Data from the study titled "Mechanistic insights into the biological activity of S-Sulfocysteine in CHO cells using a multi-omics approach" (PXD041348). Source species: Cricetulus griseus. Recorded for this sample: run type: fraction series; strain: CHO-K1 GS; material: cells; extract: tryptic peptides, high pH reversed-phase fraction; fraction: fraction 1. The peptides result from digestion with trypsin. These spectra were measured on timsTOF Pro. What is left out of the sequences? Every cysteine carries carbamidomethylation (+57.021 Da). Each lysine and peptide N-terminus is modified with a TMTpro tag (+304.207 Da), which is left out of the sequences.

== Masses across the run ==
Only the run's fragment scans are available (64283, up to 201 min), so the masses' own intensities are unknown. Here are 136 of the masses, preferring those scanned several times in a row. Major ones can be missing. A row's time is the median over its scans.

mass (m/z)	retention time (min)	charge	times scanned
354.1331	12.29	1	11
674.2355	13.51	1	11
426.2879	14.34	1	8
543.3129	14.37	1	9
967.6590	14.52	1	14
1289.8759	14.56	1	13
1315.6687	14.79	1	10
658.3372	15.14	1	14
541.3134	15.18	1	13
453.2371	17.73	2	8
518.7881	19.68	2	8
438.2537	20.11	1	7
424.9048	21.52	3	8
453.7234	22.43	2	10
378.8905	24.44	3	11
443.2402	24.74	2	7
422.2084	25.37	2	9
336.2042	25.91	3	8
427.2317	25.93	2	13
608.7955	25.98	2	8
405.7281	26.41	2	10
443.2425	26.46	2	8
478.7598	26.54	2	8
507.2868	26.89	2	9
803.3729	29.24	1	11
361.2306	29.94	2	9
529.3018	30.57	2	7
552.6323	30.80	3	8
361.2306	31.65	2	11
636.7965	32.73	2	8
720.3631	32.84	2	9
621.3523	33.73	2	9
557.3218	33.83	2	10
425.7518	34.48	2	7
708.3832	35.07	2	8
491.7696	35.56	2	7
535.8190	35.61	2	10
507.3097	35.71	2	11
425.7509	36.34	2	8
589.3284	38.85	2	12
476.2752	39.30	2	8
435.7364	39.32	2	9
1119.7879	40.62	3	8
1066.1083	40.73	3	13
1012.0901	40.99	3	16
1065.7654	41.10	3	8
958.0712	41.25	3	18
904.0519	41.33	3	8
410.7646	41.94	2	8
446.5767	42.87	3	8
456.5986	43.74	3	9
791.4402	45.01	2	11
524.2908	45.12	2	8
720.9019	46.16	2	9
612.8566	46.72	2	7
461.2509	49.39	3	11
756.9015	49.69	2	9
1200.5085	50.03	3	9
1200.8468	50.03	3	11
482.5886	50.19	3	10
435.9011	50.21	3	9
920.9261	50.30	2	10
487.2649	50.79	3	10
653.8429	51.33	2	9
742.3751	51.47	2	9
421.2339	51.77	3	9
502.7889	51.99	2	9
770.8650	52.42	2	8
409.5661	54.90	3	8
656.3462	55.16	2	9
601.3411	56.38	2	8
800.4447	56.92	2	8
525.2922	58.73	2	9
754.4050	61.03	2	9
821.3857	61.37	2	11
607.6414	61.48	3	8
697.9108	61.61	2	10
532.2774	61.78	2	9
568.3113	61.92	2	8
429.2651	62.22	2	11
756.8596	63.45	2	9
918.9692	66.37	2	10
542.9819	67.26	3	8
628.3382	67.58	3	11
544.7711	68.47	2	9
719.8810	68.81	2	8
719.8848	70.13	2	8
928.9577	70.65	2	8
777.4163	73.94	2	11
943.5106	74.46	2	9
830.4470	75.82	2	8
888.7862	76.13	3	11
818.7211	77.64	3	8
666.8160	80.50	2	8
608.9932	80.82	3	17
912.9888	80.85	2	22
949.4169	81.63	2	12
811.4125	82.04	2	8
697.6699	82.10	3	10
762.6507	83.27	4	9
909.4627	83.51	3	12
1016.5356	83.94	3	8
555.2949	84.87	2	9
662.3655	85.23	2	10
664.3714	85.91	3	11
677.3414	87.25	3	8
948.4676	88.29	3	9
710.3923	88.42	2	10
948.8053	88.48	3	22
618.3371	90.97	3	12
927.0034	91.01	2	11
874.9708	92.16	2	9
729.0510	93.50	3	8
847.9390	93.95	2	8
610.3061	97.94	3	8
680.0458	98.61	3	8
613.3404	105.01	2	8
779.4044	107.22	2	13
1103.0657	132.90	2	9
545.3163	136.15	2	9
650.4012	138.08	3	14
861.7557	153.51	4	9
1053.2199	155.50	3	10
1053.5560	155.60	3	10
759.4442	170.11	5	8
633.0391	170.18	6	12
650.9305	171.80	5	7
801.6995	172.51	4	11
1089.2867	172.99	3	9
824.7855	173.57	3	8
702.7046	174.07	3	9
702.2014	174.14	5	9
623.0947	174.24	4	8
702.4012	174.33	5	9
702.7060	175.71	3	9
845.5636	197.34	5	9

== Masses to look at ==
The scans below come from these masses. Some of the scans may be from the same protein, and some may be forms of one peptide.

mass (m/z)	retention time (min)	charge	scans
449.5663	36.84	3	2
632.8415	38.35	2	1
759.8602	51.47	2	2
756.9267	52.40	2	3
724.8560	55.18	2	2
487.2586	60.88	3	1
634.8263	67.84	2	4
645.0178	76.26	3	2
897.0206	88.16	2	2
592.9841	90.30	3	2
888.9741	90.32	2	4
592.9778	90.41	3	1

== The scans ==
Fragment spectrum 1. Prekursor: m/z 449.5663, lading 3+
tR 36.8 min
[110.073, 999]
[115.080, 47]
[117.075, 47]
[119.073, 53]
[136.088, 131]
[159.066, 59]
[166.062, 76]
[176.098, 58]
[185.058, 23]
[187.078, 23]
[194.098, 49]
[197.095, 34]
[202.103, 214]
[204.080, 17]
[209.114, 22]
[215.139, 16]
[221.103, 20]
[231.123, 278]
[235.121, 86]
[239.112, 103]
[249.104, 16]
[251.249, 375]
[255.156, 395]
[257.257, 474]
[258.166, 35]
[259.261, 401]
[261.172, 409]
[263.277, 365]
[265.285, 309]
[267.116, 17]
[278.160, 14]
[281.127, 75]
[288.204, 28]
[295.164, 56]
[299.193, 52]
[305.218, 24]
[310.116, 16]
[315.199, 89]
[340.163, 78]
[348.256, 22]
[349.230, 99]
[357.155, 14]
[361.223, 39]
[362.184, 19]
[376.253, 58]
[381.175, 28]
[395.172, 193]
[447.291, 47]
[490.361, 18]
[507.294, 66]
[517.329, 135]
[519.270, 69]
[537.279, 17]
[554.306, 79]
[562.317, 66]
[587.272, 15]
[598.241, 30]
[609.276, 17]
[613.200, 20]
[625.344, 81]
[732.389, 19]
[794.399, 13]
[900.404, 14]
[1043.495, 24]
Best hit: AADCAHELR - low
Protein: Dehydrogenase/reductase 1 (Dhrs1, G3HDD0), if the peptide is right
Annotated peaks:
  110.073 imm H
  288.204 y(2)
  305.218 tag ion
  348.256 a(1)
  376.253 b(1)
  447.291 b(2)
  537.279 y(4)-NH3
  554.306 y(4)
  562.317 b(3)
  625.344 y(5)
  900.404 y(7)

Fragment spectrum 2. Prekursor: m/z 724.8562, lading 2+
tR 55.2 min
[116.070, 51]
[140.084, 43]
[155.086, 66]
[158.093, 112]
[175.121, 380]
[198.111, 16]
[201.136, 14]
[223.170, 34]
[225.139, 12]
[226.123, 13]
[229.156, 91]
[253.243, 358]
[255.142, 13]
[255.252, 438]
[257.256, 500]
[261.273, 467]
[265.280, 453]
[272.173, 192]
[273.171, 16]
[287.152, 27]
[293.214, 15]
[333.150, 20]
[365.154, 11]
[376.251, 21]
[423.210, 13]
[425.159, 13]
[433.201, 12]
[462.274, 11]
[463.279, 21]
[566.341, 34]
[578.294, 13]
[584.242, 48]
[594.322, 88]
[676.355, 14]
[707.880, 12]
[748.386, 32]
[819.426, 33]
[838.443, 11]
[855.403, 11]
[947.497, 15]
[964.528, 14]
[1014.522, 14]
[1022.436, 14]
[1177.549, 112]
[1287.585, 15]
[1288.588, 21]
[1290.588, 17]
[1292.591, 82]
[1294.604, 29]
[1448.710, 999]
Best hit: ASMPGAQDDPR - high
Protein: Ribonucleases P/MRP protein subunit POP1 isoform X2 (Pop1, A0A9J7KD65)
Annotated peaks:
  158.093 y(1)-NH3
  175.121 y(1)
  255.142 y(2)-NH3
  272.173 y(2)
  376.251 b(1)
  463.279 b(2)
  594.322 b(3)
  748.386 b(5)
  819.426 b(6)
  855.403 y(8)
  947.497 b(7)
  1177.549 b(9)
  1448.710 parent

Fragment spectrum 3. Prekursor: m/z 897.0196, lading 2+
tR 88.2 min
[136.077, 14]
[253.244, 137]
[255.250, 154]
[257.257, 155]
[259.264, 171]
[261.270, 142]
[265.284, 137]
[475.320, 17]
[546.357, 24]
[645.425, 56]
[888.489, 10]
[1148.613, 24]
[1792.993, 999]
Best hit: AVAVPAAAEEEK - fairly high
Protein: Large neutral amino acids transporter small subunit 1 isoform X1 (Slc7a5, A0A8C2MQ76)
Annotated peaks:
  475.320 b(2)
  546.357 b(3)
  645.425 b(4)
  888.489 parent-NH3 2+
  1148.613 y(8)

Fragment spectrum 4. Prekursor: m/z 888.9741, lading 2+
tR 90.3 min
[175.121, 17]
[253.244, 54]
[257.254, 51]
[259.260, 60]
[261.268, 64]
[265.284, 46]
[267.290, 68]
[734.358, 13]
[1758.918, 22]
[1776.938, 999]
Best hit: ADGADLGAEGVTLQR - low
Protein: Large neutral amino acids transporter small subunit 1 isoform X1 (Slc7a5, A0A8C2MQ76), if the peptide is right
Annotated peaks:
  175.121 y(1)
  734.358 b(5)
  1776.938 parent

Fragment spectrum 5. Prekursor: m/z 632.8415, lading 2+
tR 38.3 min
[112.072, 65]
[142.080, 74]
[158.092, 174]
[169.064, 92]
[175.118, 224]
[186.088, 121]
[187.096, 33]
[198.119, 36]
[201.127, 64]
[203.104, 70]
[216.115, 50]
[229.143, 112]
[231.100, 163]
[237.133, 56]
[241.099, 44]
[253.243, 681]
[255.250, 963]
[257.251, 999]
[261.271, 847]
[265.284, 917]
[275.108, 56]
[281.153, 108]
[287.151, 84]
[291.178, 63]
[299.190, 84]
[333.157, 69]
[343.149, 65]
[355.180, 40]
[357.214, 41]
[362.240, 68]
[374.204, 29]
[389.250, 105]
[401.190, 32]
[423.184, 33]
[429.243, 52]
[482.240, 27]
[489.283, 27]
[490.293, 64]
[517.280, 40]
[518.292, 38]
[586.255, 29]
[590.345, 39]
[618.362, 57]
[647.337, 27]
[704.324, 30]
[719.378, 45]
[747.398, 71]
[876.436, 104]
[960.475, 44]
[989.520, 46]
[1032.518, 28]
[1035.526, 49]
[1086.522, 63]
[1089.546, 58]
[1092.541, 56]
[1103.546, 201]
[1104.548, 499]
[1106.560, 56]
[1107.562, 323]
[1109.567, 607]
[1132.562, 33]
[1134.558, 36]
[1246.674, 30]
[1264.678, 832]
Best hit: GQQEELTR - fairly high
Protein: Ribonucleases P/MRP protein subunit POP1 isoform X2 (Pop1, A0A9J7KD65)
Annotated peaks:
  158.092 y(1)-NH3
  175.118 y(1)
  362.240 b(1)
  389.250 y(3)
  490.293 b(2)
  518.292 y(4)
  647.337 y(5)
  747.398 b(4)
  876.436 b(5)
  989.520 b(6)
  1264.678 parent

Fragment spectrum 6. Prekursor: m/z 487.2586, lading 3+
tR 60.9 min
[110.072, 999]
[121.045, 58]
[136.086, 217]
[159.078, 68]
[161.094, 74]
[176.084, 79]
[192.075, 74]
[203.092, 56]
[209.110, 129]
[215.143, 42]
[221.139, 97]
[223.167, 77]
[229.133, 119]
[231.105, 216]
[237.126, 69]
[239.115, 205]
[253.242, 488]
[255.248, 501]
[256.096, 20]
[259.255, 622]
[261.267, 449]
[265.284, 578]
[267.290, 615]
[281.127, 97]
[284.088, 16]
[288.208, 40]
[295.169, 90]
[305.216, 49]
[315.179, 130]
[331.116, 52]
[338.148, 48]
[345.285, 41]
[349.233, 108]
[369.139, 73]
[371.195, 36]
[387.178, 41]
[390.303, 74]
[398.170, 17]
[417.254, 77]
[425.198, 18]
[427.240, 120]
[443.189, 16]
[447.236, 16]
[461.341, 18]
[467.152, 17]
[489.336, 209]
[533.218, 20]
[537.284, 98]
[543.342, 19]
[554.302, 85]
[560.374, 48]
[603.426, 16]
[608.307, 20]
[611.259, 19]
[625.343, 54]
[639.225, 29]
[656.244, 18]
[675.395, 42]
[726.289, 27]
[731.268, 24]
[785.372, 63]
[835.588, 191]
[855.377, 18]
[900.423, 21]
Best hit: LAADCAHELR - high
Protein: Dehydrogenase/reductase 1 (Dhrs1, G3HDD0)
Annotated peaks:
  110.072 imm H
  305.216 tag ion
  338.148 internal-AHE
  390.303 a(1)
  461.341 a(2)
  489.336 b(2)
  537.284 y(4)-NH3
  554.302 y(4)
  560.374 b(3)
  625.343 y(5)
  675.395 b(4)
  785.372 y(6)

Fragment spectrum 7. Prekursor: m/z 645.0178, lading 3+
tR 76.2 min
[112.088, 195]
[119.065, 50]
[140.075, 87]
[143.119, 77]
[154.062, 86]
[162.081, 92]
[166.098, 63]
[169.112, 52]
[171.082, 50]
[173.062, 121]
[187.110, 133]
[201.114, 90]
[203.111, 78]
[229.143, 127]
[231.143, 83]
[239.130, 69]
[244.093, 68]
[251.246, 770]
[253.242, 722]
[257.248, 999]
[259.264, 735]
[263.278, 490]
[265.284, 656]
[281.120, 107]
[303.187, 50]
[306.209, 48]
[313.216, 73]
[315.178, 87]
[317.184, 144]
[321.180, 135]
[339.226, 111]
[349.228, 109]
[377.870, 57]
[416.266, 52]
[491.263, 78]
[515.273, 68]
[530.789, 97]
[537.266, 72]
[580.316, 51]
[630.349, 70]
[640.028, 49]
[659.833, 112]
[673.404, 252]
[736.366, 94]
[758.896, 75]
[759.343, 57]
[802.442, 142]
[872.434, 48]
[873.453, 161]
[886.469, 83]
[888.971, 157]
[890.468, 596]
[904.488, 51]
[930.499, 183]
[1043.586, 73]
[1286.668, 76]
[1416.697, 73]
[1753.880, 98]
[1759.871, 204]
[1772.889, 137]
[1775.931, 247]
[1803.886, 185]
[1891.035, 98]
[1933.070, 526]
Best hit: RADGADLGAEGVTLQR - fairly high
Protein: Large neutral amino acids transporter small subunit 1 isoform X1 (Slc7a5, A0A8C2MQ76)
Annotated peaks:
  112.088 imm R-NH3
  416.266 y(3)
  530.789 b(8) 2+
  630.349 b(3)-NH3
  673.404 y(6)
  802.442 y(7)
  873.453 b(6)-NH3
  890.468 b(6)
  930.499 y(9)
  1043.586 y(10)
  1286.668 y(13)

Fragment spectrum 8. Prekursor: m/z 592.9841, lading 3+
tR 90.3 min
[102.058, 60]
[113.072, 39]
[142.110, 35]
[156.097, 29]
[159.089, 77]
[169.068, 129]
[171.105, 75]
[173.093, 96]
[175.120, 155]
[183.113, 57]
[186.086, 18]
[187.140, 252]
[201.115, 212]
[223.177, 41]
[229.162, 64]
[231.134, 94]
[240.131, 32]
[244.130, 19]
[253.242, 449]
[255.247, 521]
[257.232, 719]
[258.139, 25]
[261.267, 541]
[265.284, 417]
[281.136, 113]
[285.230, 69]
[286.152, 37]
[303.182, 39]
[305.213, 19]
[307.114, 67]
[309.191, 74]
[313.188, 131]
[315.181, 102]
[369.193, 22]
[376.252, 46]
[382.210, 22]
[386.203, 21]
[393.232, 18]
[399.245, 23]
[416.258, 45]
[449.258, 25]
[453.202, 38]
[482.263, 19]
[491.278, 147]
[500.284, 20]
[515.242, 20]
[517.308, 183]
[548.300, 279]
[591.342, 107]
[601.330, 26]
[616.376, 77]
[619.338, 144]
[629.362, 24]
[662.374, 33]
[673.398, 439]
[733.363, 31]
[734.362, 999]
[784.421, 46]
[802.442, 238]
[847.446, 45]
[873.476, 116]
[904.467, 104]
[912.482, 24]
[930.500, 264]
Against scan 7, this peptide measures about 156.10 Da lighter. Shared peaks include scan 7's y(3), y(6), y(7) and y(9). Moved by the same mass: that scan's b(6) to 734.362 (b(5) here).
Best hit: ADGADLGAEGVTLQR - high
Protein: Large neutral amino acids transporter small subunit 1 isoform X1 (Slc7a5, A0A8C2MQ76)
Annotated peaks:
  175.120 y(1)
  286.152 y(2)-NH3
  305.213 tag ion
  376.252 b(1)
  416.258 y(3)
  491.278 b(2)
  500.284 y(4)-NH3
  517.308 y(4)
  548.300 b(3)
  591.342 a(4)
  601.330 b(4)-H2O
  616.376 y(5)
  619.338 b(4)
  673.398 y(6)
  734.362 b(5)
  802.442 y(7)
  847.446 b(6)
  873.476 y(8)
  904.467 b(7)
  912.482 y(9)-H2O
  930.500 y(9)

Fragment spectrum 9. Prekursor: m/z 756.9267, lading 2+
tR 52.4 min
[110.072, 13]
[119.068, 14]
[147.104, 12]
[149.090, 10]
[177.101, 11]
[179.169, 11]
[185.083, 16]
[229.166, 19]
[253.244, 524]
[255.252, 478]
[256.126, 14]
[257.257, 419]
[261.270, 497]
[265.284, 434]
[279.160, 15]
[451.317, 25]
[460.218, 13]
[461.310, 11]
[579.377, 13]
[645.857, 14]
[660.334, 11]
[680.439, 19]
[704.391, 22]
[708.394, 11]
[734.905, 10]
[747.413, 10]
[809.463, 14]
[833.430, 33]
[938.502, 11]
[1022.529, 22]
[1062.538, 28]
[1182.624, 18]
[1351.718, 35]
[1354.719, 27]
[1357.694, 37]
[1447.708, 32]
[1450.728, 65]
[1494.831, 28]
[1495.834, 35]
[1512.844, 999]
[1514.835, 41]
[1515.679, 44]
Best hit: GVNEETQK - fairly high
Protein: Mediator of RNA polymerase II transcription subunit 14 (Med14, A0A8C2LFG9)
Annotated peaks:
  451.317 y(1)
  461.310 b(2)
  579.377 y(2)
  680.439 y(3)
  704.391 b(4)
  809.463 y(4)
  833.430 b(5)
  938.502 y(5)
  1062.538 b(7)
  1512.844 parent

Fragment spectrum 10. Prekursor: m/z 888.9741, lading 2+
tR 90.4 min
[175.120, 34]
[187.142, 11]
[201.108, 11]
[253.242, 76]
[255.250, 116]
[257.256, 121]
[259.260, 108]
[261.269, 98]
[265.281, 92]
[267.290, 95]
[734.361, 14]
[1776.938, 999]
Best hit: ADGADLGAEGVTLQR - low
Protein: Large neutral amino acids transporter small subunit 1 isoform X1 (Slc7a5, A0A8C2MQ76), if the peptide is right
Annotated peaks:
  175.120 y(1)
  734.361 b(5)
  1776.938 parent

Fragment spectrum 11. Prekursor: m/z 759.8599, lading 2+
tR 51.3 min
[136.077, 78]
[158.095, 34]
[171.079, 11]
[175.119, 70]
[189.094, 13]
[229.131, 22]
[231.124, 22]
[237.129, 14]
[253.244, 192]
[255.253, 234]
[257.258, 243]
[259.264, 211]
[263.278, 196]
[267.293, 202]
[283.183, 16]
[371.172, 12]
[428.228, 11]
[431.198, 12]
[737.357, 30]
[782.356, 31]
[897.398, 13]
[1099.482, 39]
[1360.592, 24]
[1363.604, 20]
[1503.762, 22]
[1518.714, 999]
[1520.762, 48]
Best hit: DTSECANYVR - fairly high
Protein: Semaphorin-3E (H671_1g1322, A0A061IQS8)
Annotated peaks:
  136.077 imm Y
  158.095 y(1)-NH3
  175.119 y(1)
  737.357 b(4)
  782.356 y(6)
  897.398 b(5)
  1099.482 y(9)
  1518.714 parent

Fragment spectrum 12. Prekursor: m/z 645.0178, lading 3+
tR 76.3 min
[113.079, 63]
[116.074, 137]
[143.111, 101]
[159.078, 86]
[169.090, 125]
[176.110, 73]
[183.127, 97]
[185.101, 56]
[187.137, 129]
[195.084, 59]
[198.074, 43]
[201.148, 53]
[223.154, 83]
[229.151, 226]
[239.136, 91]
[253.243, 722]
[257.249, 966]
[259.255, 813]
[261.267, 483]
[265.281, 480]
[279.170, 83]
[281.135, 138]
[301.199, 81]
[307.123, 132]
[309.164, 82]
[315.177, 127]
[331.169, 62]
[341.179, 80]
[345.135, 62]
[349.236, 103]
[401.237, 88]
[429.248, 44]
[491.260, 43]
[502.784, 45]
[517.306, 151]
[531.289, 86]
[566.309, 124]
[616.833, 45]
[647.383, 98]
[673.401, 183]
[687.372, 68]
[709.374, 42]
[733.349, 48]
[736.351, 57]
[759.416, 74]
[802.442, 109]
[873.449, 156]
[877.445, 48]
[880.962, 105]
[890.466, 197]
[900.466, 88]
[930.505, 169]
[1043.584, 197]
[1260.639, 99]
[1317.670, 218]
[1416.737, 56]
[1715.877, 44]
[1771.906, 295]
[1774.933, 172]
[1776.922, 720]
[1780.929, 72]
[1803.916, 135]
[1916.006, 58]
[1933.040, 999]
The same precursor as scan 7 and at about the same time. The peaks in common include that scan's b(6), y(6), y(7), y(9) and y(10).
Best hit: RADGADLGAEGVTLQR - fairly high
Protein: Large neutral amino acids transporter small subunit 1 isoform X1 (Slc7a5, A0A8C2MQ76)
Annotated peaks:
  517.306 y(4)
  566.309 b(9) 2+
  647.383 b(3)
  673.401 y(6)
  687.372 b(4)-NH3
  802.442 y(7)
  873.449 b(6)-NH3
  890.466 b(6)
  930.505 y(9)
  1043.584 y(10)
  1260.639 b(10)
  1317.670 b(11)
  1416.737 b(12)
  1933.040 parent

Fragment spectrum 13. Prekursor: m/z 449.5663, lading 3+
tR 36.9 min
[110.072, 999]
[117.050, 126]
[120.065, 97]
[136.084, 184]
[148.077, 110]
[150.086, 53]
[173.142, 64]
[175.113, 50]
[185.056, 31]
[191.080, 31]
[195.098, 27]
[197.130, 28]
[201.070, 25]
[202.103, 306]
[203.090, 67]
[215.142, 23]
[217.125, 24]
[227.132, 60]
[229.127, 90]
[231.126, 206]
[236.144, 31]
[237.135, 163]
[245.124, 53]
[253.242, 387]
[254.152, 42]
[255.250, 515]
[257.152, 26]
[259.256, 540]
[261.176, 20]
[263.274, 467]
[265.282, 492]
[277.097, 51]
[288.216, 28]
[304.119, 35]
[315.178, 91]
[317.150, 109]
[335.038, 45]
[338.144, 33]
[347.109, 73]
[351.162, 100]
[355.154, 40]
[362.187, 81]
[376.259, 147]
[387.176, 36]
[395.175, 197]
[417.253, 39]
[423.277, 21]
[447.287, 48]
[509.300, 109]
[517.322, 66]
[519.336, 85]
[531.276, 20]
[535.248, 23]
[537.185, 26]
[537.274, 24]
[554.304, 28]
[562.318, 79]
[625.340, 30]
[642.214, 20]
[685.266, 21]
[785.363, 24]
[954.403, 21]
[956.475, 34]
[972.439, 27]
Best hit: AADCAHELR - low
Protein: Dehydrogenase/reductase 1 (Dhrs1, G3HDD0), if the peptide is right
Annotated peaks:
  110.072 imm H
  338.144 internal-AHE
  376.259 b(1)
  417.253 y(3)
  447.287 b(2)
  537.274 y(4)-NH3
  554.304 y(4)
  562.318 b(3)
  625.340 y(5)
  785.363 y(6)
  954.403 y(8)-NH3

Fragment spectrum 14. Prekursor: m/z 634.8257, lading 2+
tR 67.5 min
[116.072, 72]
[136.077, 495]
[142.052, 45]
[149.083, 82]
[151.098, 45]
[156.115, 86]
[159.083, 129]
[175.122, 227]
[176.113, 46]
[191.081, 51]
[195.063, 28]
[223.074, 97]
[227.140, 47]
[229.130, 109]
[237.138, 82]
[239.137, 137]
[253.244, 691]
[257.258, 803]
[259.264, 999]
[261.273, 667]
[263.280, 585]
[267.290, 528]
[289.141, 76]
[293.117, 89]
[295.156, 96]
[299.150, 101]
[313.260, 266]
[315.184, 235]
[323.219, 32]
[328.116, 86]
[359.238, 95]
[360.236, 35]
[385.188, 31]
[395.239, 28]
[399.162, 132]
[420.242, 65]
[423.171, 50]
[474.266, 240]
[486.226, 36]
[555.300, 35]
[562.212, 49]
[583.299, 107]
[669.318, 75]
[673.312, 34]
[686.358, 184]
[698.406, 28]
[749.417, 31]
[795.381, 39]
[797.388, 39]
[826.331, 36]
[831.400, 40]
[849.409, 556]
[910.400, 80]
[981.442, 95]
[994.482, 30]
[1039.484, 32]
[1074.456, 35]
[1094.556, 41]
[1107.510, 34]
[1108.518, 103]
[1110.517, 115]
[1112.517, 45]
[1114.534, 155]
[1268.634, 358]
Best hit: DYPDDAIR - high
Protein: Semaphorin-3E (H671_1g1322, A0A061IQS8)
Annotated peaks:
  136.077 imm Y
  175.122 y(1)
  295.156 y(5) 2+
  328.116 internal-PDD
  359.238 y(3)
  420.242 b(1)
  474.266 y(4)
  555.300 a(2)
  583.299 b(2)
  669.318 y(6)-NH3
  686.358 y(6)
  795.381 b(4)
  831.400 y(7)-H2O
  849.409 y(7)
  910.400 b(5)
  981.442 b(6)
  1268.634 parent

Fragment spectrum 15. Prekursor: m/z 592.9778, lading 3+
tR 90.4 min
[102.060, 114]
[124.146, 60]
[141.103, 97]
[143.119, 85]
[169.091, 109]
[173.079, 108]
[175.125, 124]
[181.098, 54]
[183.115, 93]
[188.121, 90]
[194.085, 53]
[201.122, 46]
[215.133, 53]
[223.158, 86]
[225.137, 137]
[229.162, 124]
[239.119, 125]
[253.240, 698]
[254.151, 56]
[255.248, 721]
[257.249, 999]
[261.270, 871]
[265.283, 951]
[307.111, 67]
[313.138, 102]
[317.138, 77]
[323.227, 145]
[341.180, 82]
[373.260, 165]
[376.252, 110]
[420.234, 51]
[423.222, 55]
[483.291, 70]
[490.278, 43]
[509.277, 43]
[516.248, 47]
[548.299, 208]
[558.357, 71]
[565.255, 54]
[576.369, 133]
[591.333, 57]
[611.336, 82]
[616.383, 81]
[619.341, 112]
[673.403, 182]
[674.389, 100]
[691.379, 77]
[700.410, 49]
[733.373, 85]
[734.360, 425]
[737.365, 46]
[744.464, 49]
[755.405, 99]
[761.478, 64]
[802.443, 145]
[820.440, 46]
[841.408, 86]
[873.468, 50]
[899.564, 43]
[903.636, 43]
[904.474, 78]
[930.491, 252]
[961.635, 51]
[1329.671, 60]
Same precursor as scan 8 and at about the same time. Shared peaks include scan 8's b(4), b(5), b(7), y(5), y(6), y(7), y(8) and y(9).
Best hit: ADGADLGAEGVTLQR - fairly high
Protein: Large neutral amino acids transporter small subunit 1 isoform X1 (Slc7a5, A0A8C2MQ76)
Annotated peaks:
  376.252 b(1)
  548.299 b(3)
  616.383 y(5)
  619.341 b(4)
  673.403 y(6)
  734.360 b(5)
  802.443 y(7)
  873.468 y(8)
  904.474 b(7)
  930.491 y(9)

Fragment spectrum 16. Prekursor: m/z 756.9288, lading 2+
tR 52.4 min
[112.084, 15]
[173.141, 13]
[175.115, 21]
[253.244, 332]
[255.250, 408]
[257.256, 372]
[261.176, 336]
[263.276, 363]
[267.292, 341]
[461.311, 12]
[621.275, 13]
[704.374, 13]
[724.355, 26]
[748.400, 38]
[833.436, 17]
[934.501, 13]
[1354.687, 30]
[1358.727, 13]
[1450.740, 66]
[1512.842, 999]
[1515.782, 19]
Best hit: GVNEETQK - fairly high
Protein: Mediator of RNA polymerase II transcription subunit 14 (Med14, A0A8C2LFG9)
Annotated peaks:
  461.311 b(2)
  833.436 b(5)
  1512.842 parent

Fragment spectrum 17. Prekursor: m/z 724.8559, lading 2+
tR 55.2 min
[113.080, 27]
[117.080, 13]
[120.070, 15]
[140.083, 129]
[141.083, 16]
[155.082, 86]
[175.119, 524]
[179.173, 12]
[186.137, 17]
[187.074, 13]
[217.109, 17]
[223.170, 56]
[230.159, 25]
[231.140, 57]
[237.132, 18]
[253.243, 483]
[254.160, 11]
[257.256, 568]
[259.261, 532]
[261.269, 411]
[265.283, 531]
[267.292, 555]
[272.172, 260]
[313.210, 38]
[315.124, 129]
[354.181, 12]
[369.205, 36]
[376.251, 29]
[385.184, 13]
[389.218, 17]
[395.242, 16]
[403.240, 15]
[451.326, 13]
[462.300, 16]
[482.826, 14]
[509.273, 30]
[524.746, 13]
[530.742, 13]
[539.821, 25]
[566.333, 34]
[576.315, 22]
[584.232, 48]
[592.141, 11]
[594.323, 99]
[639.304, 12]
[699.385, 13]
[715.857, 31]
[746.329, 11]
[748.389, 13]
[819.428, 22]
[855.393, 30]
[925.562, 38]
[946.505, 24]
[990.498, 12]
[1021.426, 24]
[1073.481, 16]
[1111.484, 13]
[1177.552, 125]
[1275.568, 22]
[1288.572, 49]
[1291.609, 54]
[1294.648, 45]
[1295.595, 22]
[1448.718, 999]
Same precursor as scan 2 and at about the same time. Recurring here: scan 2's b(1), b(3), b(5), b(6), b(9), y(1), y(2) and y(8).
Best hit: ASMPGAQDDPR - high
Protein: Ribonucleases P/MRP protein subunit POP1 isoform X2 (Pop1, A0A9J7KD65)
Annotated peaks:
  175.119 y(1)
  254.160 y(2)-H2O
  272.172 y(2)
  376.251 b(1)
  566.333 a(3)
  576.315 b(3)-H2O
  594.323 b(3)
  715.857 parent-H2O 2+
  748.389 b(5)
  819.428 b(6)
  855.393 y(8)
  1073.481 y(10)
  1177.552 b(9)
  1448.718 parent

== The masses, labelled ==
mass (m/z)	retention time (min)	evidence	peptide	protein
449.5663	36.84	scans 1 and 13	AADCAHELR (uncertain)	Dhrs1, if the peptide is right
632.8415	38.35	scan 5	GQQEELTR	Pop1
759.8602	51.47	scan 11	DTSECANYVR	Semaphorin-3E (A0A061IQS8)
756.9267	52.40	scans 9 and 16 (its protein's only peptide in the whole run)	GVNEETQK	Med14 (rests on one peptide)
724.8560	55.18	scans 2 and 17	ASMPGAQDDPR	Pop1
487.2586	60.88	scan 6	LAADCAHELR	Dhrs1
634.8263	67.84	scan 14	DYPDDAIR	Semaphorin-3E (A0A061IQS8)
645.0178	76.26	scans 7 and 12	RADGADLGAEGVTLQR	Slc7a5
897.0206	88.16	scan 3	AVAVPAAAEEEK	Slc7a5
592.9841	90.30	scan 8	ADGADLGAEGVTLQR	Slc7a5
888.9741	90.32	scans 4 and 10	ADGADLGAEGVTLQR (uncertain)	Slc7a5, if the peptide is right
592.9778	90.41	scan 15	ADGADLGAEGVTLQR	Slc7a5

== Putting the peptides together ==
- Scans 2, 5 and 17: 2 peptides of Ribonucleases P/MRP protein subunit POP1 isoform X2 (Pop1, A0A9J7KD65). These scans cover residues 761-771 and 859-866 of its 1048 residues.
- Scans 3, 7, 8, 12 and 15: 3 peptides of Large neutral amino acids transporter small subunit 1 isoform X1 (Slc7a5, A0A8C2MQ76). These scans cover residues 10-21 and 32-47 of its 519 residues. Scans 4 and 10 may belong here too.
- Scans 11 and 14: 2 peptides of Semaphorin-3E (H671_1g1322, A0A061IQS8). These scans cover residues 180-189 and 465-472 of its 844 residues.